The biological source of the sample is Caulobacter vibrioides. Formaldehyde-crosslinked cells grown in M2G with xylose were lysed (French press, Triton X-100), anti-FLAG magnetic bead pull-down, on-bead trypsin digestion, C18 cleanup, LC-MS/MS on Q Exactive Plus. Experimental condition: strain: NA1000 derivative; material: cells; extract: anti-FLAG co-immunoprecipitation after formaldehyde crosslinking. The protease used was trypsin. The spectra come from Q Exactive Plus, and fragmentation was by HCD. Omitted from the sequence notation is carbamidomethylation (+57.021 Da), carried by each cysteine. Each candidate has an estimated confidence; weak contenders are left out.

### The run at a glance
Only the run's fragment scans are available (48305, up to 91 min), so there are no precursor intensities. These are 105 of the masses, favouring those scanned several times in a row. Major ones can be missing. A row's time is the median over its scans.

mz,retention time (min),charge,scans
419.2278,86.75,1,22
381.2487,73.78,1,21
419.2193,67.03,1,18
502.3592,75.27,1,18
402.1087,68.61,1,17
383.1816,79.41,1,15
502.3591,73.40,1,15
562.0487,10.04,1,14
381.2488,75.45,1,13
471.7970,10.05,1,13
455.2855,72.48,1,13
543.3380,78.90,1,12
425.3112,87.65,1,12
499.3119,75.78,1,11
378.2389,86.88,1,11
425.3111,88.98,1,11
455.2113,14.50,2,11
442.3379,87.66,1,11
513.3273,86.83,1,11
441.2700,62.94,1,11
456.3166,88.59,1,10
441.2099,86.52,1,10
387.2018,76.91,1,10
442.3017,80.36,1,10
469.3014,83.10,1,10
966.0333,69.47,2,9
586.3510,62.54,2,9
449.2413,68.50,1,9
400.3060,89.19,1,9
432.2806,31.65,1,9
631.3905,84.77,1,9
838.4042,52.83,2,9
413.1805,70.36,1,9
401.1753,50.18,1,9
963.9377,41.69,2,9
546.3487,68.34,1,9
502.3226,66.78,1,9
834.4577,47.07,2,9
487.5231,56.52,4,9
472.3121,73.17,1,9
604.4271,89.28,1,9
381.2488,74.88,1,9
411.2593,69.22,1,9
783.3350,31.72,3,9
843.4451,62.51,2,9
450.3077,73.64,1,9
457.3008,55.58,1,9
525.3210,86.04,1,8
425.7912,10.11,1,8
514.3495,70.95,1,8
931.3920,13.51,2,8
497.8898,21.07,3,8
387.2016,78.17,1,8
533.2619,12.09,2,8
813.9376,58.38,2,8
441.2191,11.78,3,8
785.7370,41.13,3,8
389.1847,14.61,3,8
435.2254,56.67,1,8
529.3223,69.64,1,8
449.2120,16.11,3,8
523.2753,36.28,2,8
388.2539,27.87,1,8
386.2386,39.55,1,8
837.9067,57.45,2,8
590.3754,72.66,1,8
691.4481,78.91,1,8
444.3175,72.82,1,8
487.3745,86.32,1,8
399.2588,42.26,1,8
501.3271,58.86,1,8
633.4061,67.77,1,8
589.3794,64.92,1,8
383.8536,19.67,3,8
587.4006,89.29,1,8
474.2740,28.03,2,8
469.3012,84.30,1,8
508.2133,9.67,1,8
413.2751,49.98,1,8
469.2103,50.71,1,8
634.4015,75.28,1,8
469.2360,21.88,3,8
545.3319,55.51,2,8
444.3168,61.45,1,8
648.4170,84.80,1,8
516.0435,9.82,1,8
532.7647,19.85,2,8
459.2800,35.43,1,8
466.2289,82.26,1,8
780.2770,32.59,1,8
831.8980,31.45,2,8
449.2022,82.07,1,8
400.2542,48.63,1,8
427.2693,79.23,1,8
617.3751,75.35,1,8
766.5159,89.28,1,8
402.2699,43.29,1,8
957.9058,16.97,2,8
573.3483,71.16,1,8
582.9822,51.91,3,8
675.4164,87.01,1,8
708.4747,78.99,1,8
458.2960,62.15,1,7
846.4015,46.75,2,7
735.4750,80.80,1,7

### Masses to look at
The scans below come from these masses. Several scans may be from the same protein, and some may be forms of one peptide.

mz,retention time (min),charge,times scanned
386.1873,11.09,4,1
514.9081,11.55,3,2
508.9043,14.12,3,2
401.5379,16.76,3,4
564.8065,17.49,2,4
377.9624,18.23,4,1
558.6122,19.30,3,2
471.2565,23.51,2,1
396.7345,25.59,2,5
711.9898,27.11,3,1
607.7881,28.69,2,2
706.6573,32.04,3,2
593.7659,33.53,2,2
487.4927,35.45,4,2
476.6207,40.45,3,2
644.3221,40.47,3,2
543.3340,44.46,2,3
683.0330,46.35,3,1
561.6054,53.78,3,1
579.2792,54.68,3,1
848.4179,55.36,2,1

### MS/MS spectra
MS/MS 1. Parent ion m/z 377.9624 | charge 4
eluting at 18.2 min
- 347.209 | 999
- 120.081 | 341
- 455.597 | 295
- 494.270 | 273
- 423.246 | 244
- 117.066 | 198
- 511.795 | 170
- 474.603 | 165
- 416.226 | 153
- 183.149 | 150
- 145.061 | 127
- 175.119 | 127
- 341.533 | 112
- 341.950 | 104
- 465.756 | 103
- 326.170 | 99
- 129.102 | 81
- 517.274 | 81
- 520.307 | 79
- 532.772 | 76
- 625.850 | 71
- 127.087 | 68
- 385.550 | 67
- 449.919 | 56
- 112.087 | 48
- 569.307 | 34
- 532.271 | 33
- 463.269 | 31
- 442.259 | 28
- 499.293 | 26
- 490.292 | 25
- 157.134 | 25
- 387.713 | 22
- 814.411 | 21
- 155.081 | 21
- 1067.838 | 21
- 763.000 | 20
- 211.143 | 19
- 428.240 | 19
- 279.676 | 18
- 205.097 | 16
Interpreted peaks: immonium R-NH3 at 112.087, a2 at 117.066, internal GP-CO at 127.087, b2 at 145.061, internal GP at 155.081, y1 at 175.119, internal PI-CO at 183.149, internal PI at 211.143, internal PID at 326.170, y12⁴⁺ at 341.950, y9³⁺ at 347.209, y10³⁺ at 385.550, y11³⁺ at 423.246, y12³⁺ at 455.597, y8-NH3²⁺ at 463.269, y13³⁺ at 474.603, y9-NH3²⁺ at 511.795, y5 at 517.274, y9²⁺ at 520.307, y10-NH3²⁺ at 569.307, y11-NH3²⁺ at 625.850
Proposed peptide: SGPIDPLRRPGSTR
How sure: probable, 85%
Next best: none
Protein: Uncharacterized protein (CCNA_00542, A0A0H3C3Z5)

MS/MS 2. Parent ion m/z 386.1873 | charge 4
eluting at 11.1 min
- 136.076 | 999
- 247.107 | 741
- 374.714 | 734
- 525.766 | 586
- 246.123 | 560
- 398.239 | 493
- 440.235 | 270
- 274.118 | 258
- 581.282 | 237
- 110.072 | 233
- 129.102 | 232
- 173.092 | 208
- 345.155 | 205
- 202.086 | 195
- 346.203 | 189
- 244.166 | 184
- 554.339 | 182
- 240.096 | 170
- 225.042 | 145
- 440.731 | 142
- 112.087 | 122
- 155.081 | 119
Interpreted peaks: immonium H at 110.072, immonium R-NH3 at 112.087, y1-H2O at 129.102, immonium Y at 136.076, internal PG at 155.081, y2 at 244.166, b2-H2O at 274.118, b3-H2O at 345.155, y6²⁺ at 346.203, y7²⁺ at 374.714, y4 at 398.239, y8²⁺ at 440.235, y10²⁺ at 525.766, y5 at 554.339, y11-H2O²⁺ at 581.282
Proposed peptide: QYAEGNMGHRPGPK
How sure: secure, 99%
Next best: none
Protein: Glutamine synthetase (glnA, A0A0H3C9D7)

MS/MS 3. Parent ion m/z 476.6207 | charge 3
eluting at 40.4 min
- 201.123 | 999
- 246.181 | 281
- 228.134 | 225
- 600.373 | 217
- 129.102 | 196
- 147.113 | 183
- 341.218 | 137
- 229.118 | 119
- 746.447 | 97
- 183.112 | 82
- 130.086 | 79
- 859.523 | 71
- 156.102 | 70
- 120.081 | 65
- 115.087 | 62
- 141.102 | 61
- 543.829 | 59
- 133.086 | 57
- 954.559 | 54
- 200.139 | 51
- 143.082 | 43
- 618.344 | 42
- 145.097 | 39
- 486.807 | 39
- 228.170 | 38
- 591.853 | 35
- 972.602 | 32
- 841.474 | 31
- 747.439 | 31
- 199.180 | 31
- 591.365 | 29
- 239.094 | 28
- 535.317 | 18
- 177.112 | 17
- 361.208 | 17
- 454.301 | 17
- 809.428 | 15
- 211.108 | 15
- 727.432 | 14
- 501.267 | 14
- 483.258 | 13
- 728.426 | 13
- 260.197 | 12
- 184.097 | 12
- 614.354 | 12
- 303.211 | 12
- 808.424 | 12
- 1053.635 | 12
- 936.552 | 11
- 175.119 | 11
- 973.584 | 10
Interpreted peaks: y1-H2O at 129.102, y1-NH3 at 130.086, y1 at 147.113, internal LN-CO at 200.139, a2 at 201.123, b2-H2O at 211.108, internal LN at 228.134, y2-H2O at 228.170, b2 at 229.118, y2 at 246.181, internal ILN at 341.218, y3 at 361.208, internal ILNL at 454.301, y8²⁺ at 486.807, internal KEKD at 501.267, y9-NH3²⁺ at 535.317, y9²⁺ at 543.829, y10-H2O²⁺ at 591.365, y10-NH3²⁺ at 591.853, y10²⁺ at 600.373, y5 at 618.344, y6-H2O at 728.426, y6 at 746.447, y7 at 859.523, y8 at 972.602
Proposed peptide: DILNLIKEKDVK
How sure: secure, 99%
Next best: none
Protein: Glutamine synthetase (glnA, A0A0H3C9D7)

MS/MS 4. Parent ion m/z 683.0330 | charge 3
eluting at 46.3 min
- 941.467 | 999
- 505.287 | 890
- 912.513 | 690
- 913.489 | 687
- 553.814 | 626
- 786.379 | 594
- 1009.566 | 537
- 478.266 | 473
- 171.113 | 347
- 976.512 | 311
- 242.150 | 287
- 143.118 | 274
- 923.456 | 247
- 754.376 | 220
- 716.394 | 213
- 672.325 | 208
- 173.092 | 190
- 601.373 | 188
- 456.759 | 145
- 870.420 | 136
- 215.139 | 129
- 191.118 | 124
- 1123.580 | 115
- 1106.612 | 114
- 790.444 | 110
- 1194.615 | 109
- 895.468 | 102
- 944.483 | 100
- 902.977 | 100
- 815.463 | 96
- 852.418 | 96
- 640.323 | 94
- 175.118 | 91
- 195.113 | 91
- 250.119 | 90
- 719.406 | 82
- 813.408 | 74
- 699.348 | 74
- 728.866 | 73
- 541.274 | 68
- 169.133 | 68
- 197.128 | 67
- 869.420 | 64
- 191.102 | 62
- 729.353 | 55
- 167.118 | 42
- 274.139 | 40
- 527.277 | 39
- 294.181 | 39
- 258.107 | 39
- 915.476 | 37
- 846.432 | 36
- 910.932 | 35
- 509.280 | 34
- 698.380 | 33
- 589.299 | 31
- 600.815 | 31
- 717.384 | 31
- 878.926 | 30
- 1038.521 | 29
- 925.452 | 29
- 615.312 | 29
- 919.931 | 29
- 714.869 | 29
Interpreted peaks: internal LG-CO at 143.118, internal PP-CO at 167.118, internal PV-CO at 169.133, internal LG at 171.113, y1 at 175.118, internal PP at 195.113, internal PV at 197.128, a2 at 215.139, internal PPV at 294.181, y8²⁺ at 456.759, y9²⁺ at 505.287, y10²⁺ at 553.814, y5 at 601.373, b6 at 698.380, y6 at 716.394, b7 at 813.408, y7 at 815.463, y16²⁺ at 846.432, b8-H2O at 852.418, b8 at 870.420, y17²⁺ at 902.977, y8 at 912.513, b9-H2O at 923.456, b9 at 941.467, y9 at 1009.566, b10 at 1038.521, y10 at 1106.612
Proposed peptide: EILGREDGAPPPVDLALER
How sure: secure, 99%
Next best: none
Protein: Phosphoribosylformylglycinamidine synthase subunit PurL (purL, Q9A5F0)

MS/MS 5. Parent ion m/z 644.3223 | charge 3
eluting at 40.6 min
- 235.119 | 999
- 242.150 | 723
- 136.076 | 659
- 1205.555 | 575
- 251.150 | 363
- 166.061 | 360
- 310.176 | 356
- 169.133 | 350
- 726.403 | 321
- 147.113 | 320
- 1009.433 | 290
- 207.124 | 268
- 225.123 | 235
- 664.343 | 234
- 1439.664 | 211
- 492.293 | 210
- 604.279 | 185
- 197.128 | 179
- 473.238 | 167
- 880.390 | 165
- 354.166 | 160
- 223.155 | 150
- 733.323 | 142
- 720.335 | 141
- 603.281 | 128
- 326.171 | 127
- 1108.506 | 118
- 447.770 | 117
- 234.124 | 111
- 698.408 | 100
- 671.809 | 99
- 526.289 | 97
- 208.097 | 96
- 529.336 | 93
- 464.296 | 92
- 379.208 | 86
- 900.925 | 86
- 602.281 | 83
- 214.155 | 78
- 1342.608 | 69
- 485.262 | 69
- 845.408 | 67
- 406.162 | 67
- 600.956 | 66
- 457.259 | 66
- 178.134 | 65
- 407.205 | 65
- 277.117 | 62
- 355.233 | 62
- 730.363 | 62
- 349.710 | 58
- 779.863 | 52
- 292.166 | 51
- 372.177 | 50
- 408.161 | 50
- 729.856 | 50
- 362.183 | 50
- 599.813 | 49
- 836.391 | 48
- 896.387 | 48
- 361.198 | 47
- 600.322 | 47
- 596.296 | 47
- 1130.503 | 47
Interpreted peaks: immonium Y at 136.076, y1 at 147.113, internal PV-CO at 169.133, internal PV at 197.128, internal HP-CO at 207.124, a2 at 214.155, internal LH-CO at 223.155, b2-NH3 at 225.123, internal HP at 235.119, b2 at 242.150, internal LH at 251.150, internal EF at 277.117, y2-H2O at 292.166, y2 at 310.176, internal PVE at 326.171, b3 at 355.233, internal HPH at 372.177, internal QLH at 379.208, internal EFE at 406.162, internal FEM at 408.161, a4 at 464.296, y3 at 473.238, internal LHPH at 485.262, b4 at 492.293, b9²⁺ at 526.289, internal PVEFE at 602.281, y9²⁺ at 603.281, y4 at 604.279, b11²⁺ at 664.343, y10²⁺ at 671.809, a6 at 698.408, y11²⁺ at 720.335, b6 at 726.403, b12²⁺ at 729.856, b12²⁺ M+1 at 730.363, y5 at 733.323, y12-H2O²⁺ at 779.863, y13²⁺ at 845.408, y6 at 880.390, y14-NH3²⁺ at 900.925, y7 at 1009.433, y8 at 1108.506, y9 at 1205.555, y10 at 1342.608, y11 at 1439.664
Proposed peptide: LQLHPHPVEFEMYYK
How sure: secure, 99%
Next best: none
Protein: Glutamine synthetase (glnA, A0A0H3C9D7)

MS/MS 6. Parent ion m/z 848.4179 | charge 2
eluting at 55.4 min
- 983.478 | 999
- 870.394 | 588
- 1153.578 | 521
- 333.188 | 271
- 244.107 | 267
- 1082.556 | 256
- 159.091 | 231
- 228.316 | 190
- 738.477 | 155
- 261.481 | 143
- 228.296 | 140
Interpreted peaks: immonium W at 159.091, b2 at 244.107, y3 at 333.188, y8 at 870.394, y9 at 983.478, y10 at 1082.556, y11 at 1153.578
Proposed peptide: WGLDAAVIGYTTDTGR
How sure: probable, 90%
Next best: none
Protein: Phosphoribosylformylglycinamidine synthase subunit PurL (purL, Q9A5F0)

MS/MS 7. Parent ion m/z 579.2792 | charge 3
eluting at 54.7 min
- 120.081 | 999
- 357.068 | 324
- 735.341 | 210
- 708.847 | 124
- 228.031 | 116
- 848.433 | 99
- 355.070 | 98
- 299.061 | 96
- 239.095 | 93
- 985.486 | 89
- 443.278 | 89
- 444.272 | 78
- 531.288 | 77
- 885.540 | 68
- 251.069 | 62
Interpreted peaks: immonium F at 120.081, y14²⁺ at 708.847, y7 at 735.341, y8 at 848.433, y9 at 985.486
Proposed peptide: DGFAAFAAHIMGQSGQK
How sure: probable, 90%
Next best: none
Protein: Uncharacterized protein (CCNA_00542, A0A0H3C3Z5)

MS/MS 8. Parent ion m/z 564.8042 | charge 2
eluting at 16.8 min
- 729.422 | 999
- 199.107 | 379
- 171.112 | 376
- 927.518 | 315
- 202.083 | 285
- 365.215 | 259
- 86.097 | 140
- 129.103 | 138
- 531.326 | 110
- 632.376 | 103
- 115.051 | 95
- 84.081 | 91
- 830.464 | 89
Interpreted peaks: internal PT-CO at 171.112, internal PT at 199.107, b2 at 202.083, y7²⁺ at 365.215, y5 at 531.326, y6 at 632.376, y7 at 729.422, y8 at 830.464, y9 at 927.518
Proposed peptide: SNPTPTGVVTR
How sure: secure, 99%
Next best: none
Protein: Glutamate--tRNA ligase (gltX, Q9A721)

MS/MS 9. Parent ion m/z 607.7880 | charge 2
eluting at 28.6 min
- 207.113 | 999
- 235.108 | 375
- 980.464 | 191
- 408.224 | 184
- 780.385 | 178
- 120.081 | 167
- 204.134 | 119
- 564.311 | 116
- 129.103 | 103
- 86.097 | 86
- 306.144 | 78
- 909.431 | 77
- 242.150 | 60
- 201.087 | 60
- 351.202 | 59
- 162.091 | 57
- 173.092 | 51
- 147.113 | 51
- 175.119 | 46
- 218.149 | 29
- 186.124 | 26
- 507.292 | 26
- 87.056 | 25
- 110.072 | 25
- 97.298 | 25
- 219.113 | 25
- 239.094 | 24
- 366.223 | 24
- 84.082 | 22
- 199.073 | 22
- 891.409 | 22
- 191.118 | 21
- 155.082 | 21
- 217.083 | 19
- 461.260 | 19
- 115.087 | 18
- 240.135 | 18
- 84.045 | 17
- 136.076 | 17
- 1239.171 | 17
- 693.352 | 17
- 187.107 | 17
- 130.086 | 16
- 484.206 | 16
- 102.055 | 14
Interpreted peaks: immonium E-H2O at 84.045, immonium K-NH3 at 84.082, immonium E at 102.055, immonium F at 120.081, y1-H2O at 129.103, y1-NH3 at 130.086, y1 at 147.113, internal AE-CO at 173.092, y2-H2O at 186.124, y2-NH3 at 187.107, internal FA-CO at 191.118, internal ES-H2O at 199.073, internal AE at 201.087, y2 at 204.134, a2 at 207.113, internal ES at 217.083, internal FA at 219.113, b2 at 235.108, b3 at 306.144, y3 at 351.202, y4 at 408.224, y5 at 507.292, y6 at 564.311, y7 at 693.352, y8 at 780.385, y9 at 909.431, y10 at 980.464
Proposed peptide: SFAESEGVGFGK
How sure: secure, 99%
Next best: none
Protein: Glutamate--tRNA ligase (gltX, Q9A721)

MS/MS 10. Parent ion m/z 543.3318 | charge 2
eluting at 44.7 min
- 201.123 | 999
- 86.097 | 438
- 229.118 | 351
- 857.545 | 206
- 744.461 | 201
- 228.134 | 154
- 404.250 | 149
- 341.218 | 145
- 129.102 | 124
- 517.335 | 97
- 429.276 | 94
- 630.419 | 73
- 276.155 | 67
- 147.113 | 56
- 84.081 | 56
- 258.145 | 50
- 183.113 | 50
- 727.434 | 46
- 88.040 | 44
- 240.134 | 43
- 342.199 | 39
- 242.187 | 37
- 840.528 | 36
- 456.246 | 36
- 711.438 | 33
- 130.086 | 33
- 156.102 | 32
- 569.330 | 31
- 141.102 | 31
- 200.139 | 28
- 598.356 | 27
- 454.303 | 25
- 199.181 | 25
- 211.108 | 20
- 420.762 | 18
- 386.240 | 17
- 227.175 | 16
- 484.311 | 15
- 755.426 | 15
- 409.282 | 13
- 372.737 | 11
Compared with scan 3, this peptide measures about 342.19 Da lighter. The peaks in common include scan 3's b2 and y1. Shifted by that mass, divided by the ion's charge: scan 3's y5 to 276.155 (y2 here), y6 to 404.250 (y3 here), y7 to 517.335 (y4 here), y8 to 630.419 (y5 here), y9²⁺ to 372.737 (y6²⁺ here).
Interpreted peaks: immonium K-NH3 at 84.081, immonium L/I at 86.097, a1 at 88.040, y1-H2O at 129.102, y1-NH3 at 130.086, y1 at 147.113, internal IL-CO at 199.181, internal LN-CO at 200.139, a2 at 201.123, b2-H2O at 211.108, internal IL at 227.175, internal LN at 228.134, b2 at 229.118, internal IK at 242.187, y2-H2O at 258.145, y2 at 276.155, internal ILN at 341.218, b3 at 342.199, y6²⁺ at 372.737, y3-H2O at 386.240, y3 at 404.250, y7-NH3²⁺ at 420.762, y7²⁺ at 429.276, internal ILNL at 454.303, b4 at 456.246, internal LIKE at 484.311, y4 at 517.335, b5 at 569.330, y5 at 630.419, y6-NH3 at 727.434, y6 at 744.461, y7 at 857.545
Proposed peptide: DILNLIKEK
How sure: secure, 99%
Next best: none
Protein: Glutamine synthetase (glnA, A0A0H3C9D7)

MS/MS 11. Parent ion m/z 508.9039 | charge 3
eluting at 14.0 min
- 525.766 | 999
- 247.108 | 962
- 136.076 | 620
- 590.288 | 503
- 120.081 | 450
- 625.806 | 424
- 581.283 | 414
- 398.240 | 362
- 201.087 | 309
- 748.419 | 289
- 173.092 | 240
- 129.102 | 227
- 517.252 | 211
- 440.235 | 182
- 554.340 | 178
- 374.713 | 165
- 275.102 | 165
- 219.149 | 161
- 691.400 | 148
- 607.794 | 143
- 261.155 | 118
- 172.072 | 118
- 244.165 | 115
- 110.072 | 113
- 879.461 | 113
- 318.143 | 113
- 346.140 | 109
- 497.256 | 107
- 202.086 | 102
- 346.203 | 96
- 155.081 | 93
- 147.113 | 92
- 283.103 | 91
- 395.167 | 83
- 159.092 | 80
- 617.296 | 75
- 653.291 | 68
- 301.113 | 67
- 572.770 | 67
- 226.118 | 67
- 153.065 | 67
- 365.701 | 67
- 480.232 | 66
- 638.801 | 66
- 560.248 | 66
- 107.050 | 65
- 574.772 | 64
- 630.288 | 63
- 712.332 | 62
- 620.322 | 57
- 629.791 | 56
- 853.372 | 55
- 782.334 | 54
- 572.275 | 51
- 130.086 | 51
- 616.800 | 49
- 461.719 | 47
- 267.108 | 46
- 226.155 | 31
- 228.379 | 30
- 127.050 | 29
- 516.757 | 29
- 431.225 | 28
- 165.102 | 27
Compared with scan 2, the neutral mass is about 17.03 Da lighter. Shared peaks include scan 2's y2, y4, y5, y6²⁺, y7²⁺, y8²⁺ and y10²⁺.
Interpreted peaks: immonium H at 110.072, y1-H2O at 129.102, y1-NH3 at 130.086, immonium Y at 136.076, y1 at 147.113, internal PG at 155.081, internal GN at 172.072, internal AE-CO at 173.092, internal AE at 201.087, y2-H2O at 226.155, y2 at 244.165, a2 at 247.108, b2 at 275.102, internal EGN-H2O at 283.103, internal EGN at 301.113, a3 at 318.143, b3 at 346.140, y6²⁺ at 346.203, y7²⁺ at 374.713, y4 at 398.240, y8²⁺ at 440.235, y9²⁺ at 497.256, y10-NH3²⁺ at 517.252, y10²⁺ at 525.766, y5 at 554.340, y11-H2O²⁺ at 581.283, y11²⁺ at 590.288, y12-H2O²⁺ at 616.800, y12-NH3²⁺ at 617.296, y12²⁺ at 625.806, y6 at 691.400, y7 at 748.419, y8 at 879.461
Proposed peptide: (-17.03)-QYAEGNMGHRPGPK
How sure: secure, 99%
Next best: none
Protein: Glutamine synthetase (glnA, A0A0H3C9D7)

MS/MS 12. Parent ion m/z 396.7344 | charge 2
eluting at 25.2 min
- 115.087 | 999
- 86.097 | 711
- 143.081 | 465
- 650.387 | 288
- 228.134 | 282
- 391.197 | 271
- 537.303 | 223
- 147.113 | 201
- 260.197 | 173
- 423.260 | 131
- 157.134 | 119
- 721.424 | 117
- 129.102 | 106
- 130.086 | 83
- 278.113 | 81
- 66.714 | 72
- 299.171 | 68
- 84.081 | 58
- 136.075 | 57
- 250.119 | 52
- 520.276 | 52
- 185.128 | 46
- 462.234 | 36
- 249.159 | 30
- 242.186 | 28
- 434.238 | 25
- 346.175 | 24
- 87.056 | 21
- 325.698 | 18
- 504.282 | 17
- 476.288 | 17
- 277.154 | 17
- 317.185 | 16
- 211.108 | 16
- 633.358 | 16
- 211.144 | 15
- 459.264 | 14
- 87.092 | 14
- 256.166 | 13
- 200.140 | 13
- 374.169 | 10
Interpreted peaks: immonium K-NH3 at 84.081, immonium L/I at 86.097, immonium N at 87.056, a2 at 115.087, y1-H2O at 129.102, y1-NH3 at 130.086, immonium Y at 136.075, b2 at 143.081, y1 at 147.113, internal AL-CO at 157.134, internal AL at 185.128, internal LN-CO at 200.140, internal LN at 228.134, y2-H2O at 242.186, internal YL-CO at 249.159, internal NY-CO at 250.119, b3 at 256.166, y2 at 260.197, internal YL at 277.154, internal NY at 278.113, internal ALN at 299.171, y5-NH3²⁺ at 317.185, y5²⁺ at 325.698, internal LNY at 391.197, y3 at 423.260, internal ALNY at 462.234, internal LNYL at 504.282, y4-NH3 at 520.276, y4 at 537.303, y5-NH3 at 633.358, y5 at 650.387, y6 at 721.424
Proposed peptide: AALNYLK
How sure: secure, 99%
Next best: none
Protein: Glutamine synthetase (glnA, A0A0H3C9D7)

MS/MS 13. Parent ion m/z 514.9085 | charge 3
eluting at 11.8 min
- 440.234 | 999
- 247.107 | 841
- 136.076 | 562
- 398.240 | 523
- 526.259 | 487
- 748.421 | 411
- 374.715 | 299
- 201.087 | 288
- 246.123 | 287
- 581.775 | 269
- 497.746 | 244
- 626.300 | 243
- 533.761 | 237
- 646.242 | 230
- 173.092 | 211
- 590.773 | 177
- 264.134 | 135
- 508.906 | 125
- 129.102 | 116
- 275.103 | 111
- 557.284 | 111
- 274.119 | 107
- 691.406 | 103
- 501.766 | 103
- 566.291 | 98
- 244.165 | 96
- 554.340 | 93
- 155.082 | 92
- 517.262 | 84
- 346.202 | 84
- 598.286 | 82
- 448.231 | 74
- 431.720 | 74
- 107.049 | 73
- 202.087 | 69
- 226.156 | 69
Relative to scan 2, this peptide measures about 0.98 Da heavier. The peaks in common include that scan's y2, y4, y5, y6²⁺, y7²⁺ and y8²⁺. Moved by the same mass, divided by the ion's charge: that scan's y10²⁺ to 526.259.
Interpreted peaks: y1-H2O at 129.102, immonium Y at 136.076, internal PG at 155.082, internal AE-CO at 173.092, internal AE at 201.087, y2-H2O at 226.156, y2 at 244.165, a2 at 264.134, b2-H2O at 274.119, b2-NH3 at 275.103, y6²⁺ at 346.202, y7²⁺ at 374.715, y4 at 398.240, y8-NH3²⁺ at 431.720, y8²⁺ at 440.234, y9²⁺ at 497.746, precursor-H2O³⁺ at 508.906, y10²⁺ at 526.259, y5 at 554.340, y11-H2O²⁺ at 581.775, y11²⁺ at 590.773, y12²⁺ at 626.300, b6-H2O at 646.242, y6 at 691.406, y7 at 748.421
Proposed peptide: QYAEGN(+0.98)MGHRPGPK
How sure: secure, 99%
Next best: none
Protein: Glutamine synthetase (glnA, A0A0H3C9D7)

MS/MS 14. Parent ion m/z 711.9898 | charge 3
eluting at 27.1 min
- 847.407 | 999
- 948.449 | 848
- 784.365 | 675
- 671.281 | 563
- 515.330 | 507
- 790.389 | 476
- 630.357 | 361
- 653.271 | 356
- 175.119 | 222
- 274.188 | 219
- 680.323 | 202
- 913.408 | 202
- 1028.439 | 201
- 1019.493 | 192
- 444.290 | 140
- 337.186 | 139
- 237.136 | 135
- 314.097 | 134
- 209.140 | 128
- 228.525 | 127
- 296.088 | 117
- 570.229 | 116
Interpreted peaks: y1 at 175.119, a2 at 209.140, b2 at 237.136, y2 at 274.188, y4 at 444.290, y5 at 515.330, b5 at 570.229, y6 at 630.357, b6-H2O at 653.271, b6 at 671.281, b7 at 784.365, y7 at 790.389, y8 at 847.407, b8 at 913.408, y9 at 948.449, y10 at 1019.493, b9 at 1028.439
Proposed peptide: HVM(+15.99)ADTLEDSATGCDAGIVR
How sure: secure, 99%
Next best: none
Protein: Phosphoribosylformylglycinamidine synthase subunit PurL (purL, Q9A5F0)

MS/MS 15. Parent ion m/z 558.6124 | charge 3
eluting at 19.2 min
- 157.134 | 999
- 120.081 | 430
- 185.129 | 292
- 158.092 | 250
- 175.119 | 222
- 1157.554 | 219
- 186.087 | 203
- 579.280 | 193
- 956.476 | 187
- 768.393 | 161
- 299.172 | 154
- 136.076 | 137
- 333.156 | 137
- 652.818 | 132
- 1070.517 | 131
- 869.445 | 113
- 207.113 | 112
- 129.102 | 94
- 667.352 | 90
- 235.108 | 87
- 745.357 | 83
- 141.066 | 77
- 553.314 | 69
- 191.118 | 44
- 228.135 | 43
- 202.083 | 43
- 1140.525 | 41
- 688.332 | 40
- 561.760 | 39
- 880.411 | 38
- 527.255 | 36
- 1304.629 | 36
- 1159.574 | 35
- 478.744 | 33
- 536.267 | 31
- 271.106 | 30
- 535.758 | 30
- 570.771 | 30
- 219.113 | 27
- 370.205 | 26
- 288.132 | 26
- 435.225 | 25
Interpreted peaks: immonium F at 120.081, immonium Y at 136.076, a2 at 157.134, y1-NH3 at 158.092, y1 at 175.119, b2 at 185.129, internal NA at 186.087, internal AF-CO at 191.118, internal SN at 202.083, internal FS-CO at 207.113, internal AF at 219.113, internal IN at 228.135, internal FS at 235.108, b3 at 299.172, internal NAF at 333.156, b4 at 370.205, y7²⁺ at 435.225, y8²⁺ at 478.744, y9-NH3²⁺ at 527.255, y9²⁺ at 535.758, y4 at 553.314, y10-NH3²⁺ at 570.771, y10²⁺ at 579.280, y11²⁺ at 652.818, y5 at 667.352, y12²⁺ at 688.332, y13²⁺ at 745.357, y6 at 768.393, y7 at 869.445, y8 at 956.476, y9 at 1070.517, y10-NH3 at 1140.525, y10 at 1157.554, y11 at 1304.629
Proposed peptide: AINAFSNSTTNSYKR
How sure: secure, 99%
Next best: none
Protein: Glutamine synthetase (glnA, A0A0H3C9D7)

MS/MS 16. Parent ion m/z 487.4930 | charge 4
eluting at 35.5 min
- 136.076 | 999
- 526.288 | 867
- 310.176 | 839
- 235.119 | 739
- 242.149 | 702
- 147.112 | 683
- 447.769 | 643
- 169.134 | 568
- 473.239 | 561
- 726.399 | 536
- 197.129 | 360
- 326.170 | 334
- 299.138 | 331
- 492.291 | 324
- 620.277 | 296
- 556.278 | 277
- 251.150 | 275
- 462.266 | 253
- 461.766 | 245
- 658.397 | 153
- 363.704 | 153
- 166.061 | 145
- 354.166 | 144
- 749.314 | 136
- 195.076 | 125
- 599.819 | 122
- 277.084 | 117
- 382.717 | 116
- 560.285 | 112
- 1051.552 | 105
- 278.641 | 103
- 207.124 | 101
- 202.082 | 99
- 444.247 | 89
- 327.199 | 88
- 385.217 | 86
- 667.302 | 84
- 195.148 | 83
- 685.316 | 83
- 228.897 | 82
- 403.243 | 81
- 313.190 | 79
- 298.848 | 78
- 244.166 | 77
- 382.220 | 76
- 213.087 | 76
Against scan 5, this peptide measures about 16.00 Da heavier. Shared peaks include scan 5's b2, b4, b6, b9²⁺, y1, y2 and y3. Moved by the same mass: that scan's y4 to 620.277, y5 to 749.314.
Interpreted peaks: immonium Y at 136.076, y1 at 147.112, internal PV-CO at 169.134, internal PV at 197.129, internal HP-CO at 207.124, internal HP at 235.119, b2 at 242.149, internal LH at 251.150, internal EM(+15.99) at 277.084, y2 at 310.176, internal PVE at 326.170, b6²⁺ at 363.704, b8²⁺ at 461.766, b8²⁺ M+1 at 462.266, y3 at 473.239, b4 at 492.291, b9²⁺ at 526.288, y4-CH4SO at 556.278, internal PHPVE at 560.285, b10²⁺ at 599.819, y4 at 620.277, y5-CH4SO at 685.316, b6 at 726.399, y5 at 749.314, b9 at 1051.552
Proposed peptide: LQLHPHPVEFEM(+15.99)YYK
How sure: secure, 99%
Next best: none
Protein: Glutamine synthetase (glnA, A0A0H3C9D7)

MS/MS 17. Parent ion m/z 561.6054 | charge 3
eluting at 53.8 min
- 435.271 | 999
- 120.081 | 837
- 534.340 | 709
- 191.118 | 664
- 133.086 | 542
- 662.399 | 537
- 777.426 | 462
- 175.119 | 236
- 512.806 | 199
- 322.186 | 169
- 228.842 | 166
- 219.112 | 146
Interpreted peaks: immonium F at 120.081, y1 at 175.119, a2 at 191.118, b2 at 219.112, y2 at 322.186, y3 at 435.271, y4 at 534.340, y6 at 662.399, y7 at 777.426
Proposed peptide: AFDADLGSEDGAVLFR
How sure: probable, 90%
Next best: none
Protein: Phosphoribosylformylglycinamidine synthase subunit PurQ (purQ, Q9A5F3)

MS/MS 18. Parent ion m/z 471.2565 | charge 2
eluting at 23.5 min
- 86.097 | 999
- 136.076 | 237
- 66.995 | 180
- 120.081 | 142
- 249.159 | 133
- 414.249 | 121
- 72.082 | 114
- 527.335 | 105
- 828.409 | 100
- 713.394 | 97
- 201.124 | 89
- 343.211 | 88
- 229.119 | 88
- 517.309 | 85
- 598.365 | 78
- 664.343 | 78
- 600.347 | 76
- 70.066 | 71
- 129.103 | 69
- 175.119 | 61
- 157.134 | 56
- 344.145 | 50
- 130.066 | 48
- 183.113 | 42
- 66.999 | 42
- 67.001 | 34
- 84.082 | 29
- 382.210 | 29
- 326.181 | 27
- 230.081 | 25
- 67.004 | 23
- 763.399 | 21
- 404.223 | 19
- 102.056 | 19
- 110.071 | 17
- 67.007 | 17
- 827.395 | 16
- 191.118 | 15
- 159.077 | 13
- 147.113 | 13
Interpreted peaks: immonium P at 70.066, immonium L/I at 86.097, a2 at 201.124, b2 at 229.119, y3-NH3 at 326.181, y3 at 343.211, b3 at 344.145, y4 at 414.249, y5 at 527.335, y6 at 598.365, y7 at 713.394, y8 at 828.409
Proposed peptide: LDDALAPRA
How sure: secure, 99%
Next best: none
Protein: Glutamate--tRNA ligase (gltX, Q9A721)

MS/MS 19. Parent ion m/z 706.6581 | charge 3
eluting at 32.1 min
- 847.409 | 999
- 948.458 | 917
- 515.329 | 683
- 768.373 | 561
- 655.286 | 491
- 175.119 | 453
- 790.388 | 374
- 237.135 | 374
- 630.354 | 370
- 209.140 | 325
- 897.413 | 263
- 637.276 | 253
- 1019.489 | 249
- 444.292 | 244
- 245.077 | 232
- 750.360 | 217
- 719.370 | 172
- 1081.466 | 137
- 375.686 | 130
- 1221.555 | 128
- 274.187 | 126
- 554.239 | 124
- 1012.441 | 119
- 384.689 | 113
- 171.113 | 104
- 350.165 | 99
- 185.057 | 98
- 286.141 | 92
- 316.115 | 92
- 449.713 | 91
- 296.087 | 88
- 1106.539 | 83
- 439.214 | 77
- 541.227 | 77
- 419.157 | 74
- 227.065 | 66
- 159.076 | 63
Compared with scan 14, this peptide measures about 16.00 Da lighter. The peaks in common include that scan's y2, y4, y5, y6, y7, y8, y9 and y10. Shifted by that mass: scan 14's b5 to 554.239, b6 to 655.286, b7 to 768.373, b8 to 897.413, b9 to 1012.441.
Interpreted peaks: internal SA at 159.076, internal GI at 171.113, y1 at 175.119, a2 at 209.140, internal ED-H2O at 227.065, b2 at 237.135, internal ED at 245.077, y2 at 274.187, b3-H2O at 350.165, b7-H2O²⁺ at 375.686, b7²⁺ at 384.689, internal MADT at 419.157, b4 at 439.214, y4 at 444.292, y5 at 515.329, b5 at 554.239, y6 at 630.354, b6-H2O at 637.276, b6 at 655.286, b7-H2O at 750.360, b7 at 768.373, y7 at 790.388, y8 at 847.409, b8 at 897.413, y9 at 948.458, b9 at 1012.441, y10 at 1019.489, b10-H2O at 1081.466, y12 at 1221.555
Proposed peptide: HVMADTLEDSATGCDAGIVR
How sure: secure, 99%
Next best: none
Protein: Phosphoribosylformylglycinamidine synthase subunit PurL (purL, Q9A5F0)

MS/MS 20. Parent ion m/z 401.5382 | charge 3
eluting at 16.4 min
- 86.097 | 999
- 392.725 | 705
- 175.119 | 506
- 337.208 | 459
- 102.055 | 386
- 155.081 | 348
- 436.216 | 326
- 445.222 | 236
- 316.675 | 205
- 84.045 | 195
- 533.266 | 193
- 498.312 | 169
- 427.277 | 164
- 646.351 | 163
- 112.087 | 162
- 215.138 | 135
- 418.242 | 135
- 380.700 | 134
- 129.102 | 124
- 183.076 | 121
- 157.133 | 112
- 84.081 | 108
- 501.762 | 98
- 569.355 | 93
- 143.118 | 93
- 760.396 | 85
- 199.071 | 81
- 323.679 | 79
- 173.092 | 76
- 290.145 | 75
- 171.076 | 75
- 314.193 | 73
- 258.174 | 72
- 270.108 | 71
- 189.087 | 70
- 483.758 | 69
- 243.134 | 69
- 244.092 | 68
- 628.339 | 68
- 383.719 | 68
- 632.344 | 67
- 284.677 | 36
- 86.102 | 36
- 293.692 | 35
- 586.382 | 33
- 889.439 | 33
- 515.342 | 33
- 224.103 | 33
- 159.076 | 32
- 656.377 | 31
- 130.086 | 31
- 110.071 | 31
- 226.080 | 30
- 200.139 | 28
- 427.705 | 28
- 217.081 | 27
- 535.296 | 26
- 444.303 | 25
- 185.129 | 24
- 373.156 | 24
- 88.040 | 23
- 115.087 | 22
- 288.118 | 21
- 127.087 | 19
Interpreted peaks: immonium E-H2O at 84.045, immonium K-NH3 at 84.081, immonium L/I at 86.097, immonium D at 88.040, a1 at 102.055, immonium R-NH3 at 112.087, internal AL-CO at 157.133, a2 at 173.092, y1 at 175.119, b2-H2O at 183.076, internal AL at 185.129, internal LE-CO at 215.138, internal EN-H2O at 226.080, internal LE at 243.134, internal EN at 244.092, y2 at 290.145, y5²⁺ at 323.679, y6²⁺ at 380.700, y3 at 418.242, y7-H2O²⁺ at 436.216, y7²⁺ at 445.222, y8²⁺ at 501.762, y4 at 533.266, y5-H2O at 628.339, y5 at 646.351, y6 at 760.396, y7 at 889.439
Proposed peptide: EALENLDKDR
How sure: secure, 99%
Next best: none
Protein: Glutamine synthetase (glnA, A0A0H3C9D7)

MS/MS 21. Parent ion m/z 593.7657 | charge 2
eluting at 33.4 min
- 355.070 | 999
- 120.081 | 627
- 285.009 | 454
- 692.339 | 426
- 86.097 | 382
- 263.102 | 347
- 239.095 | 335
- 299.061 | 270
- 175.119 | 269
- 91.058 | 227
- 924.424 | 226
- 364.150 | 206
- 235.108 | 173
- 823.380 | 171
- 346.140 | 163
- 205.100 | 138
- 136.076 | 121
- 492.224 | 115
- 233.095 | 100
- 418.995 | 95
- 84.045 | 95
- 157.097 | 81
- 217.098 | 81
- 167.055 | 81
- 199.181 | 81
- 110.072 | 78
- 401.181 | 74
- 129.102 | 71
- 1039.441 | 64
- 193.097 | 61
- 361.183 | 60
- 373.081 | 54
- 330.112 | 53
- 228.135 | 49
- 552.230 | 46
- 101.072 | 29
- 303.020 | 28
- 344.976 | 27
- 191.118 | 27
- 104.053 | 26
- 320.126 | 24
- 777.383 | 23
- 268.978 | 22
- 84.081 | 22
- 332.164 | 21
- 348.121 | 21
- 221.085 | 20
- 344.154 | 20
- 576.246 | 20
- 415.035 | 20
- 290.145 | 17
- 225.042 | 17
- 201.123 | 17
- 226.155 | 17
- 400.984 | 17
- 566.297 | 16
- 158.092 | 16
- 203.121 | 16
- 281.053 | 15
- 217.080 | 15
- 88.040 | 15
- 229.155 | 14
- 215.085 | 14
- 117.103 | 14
Interpreted peaks: immonium D at 88.040, immonium M at 104.053, immonium F at 120.081, y1-NH3 at 158.092, y1 at 175.119, a2 at 235.108, b2 at 263.102, y2 at 290.145, internal DTM-H2O at 330.112, internal TMV at 332.164, y3-NH3 at 344.154, b3-H2O at 346.140, internal DTM at 348.121, y3 at 361.183, b3 at 364.150, y4 at 492.224, b5-H2O at 576.246, y6 at 692.339, y7 at 823.380, y8 at 924.424
Proposed peptide: FDTMVTMADR
How sure: secure, 99%
Next best: none
Protein: Glutamine synthetase (glnA, A0A0H3C9D7)

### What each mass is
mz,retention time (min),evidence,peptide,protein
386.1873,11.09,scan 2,QYAEGNMGHRPGPK,glnA
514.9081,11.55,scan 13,QYAEGN(+0.98)MGHRPGPK,glnA
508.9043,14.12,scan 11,(-17.03)-QYAEGNMGHRPGPK,glnA
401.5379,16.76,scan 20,EALENLDKDR,glnA
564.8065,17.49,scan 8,SNPTPTGVVTR,gltX
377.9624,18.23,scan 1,SGPIDPLRRPGSTR,Uncharacterized protein (A0A0H3C3Z5)
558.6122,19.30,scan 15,AINAFSNSTTNSYKR,glnA
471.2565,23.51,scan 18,LDDALAPRA,gltX
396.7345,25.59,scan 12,AALNYLK,glnA
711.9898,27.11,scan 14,HVM(+15.99)ADTLEDSATGCDAGIVR,purL
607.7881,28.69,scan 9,SFAESEGVGFGK,gltX
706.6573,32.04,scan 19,HVMADTLEDSATGCDAGIVR,purL
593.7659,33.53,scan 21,FDTMVTMADR,glnA
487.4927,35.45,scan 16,LQLHPHPVEFEM(+15.99)YYK,glnA
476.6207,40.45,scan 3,DILNLIKEKDVK,glnA
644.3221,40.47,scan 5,LQLHPHPVEFEMYYK,glnA
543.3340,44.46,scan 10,DILNLIKEK,glnA
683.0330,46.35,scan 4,EILGREDGAPPPVDLALER,purL
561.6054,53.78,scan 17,AFDADLGSEDGAVLFR,purQ
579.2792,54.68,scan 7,DGFAAFAAHIMGQSGQK,Uncharacterized protein (A0A0H3C3Z5)
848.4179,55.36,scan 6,WGLDAAVIGYTTDTGR,purL

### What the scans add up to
- Scans 1 and 7: 2 peptides of Uncharacterized protein (CCNA_00542, A0A0H3C3Z5). These scans cover residues 2-15 and 51-67 of its 107 residues.
- Scans 2, 3, 5, 10, 11, 12, 13, 15, 16, 20 and 21: 8 peptides of Glutamine synthetase (glnA, A0A0H3C9D7). These scans cover residues 6-17, 112-118, 165-178, 226-235, 308-322, 417-426 and 454-468 of its 469 residues.
- Scans 4, 6, 14 and 19: 3 peptides of Phosphoribosylformylglycinamidine synthase subunit PurL (purL, Q9A5F0). These scans cover residues 339-354, 429-448 and 596-614 of its 739 residues.
- Scans 8, 9 and 18: 3 peptides of Glutamate--tRNA ligase (gltX, Q9A721). These scans cover residues 2-12, 417-428 and 462-470 of its 470 residues.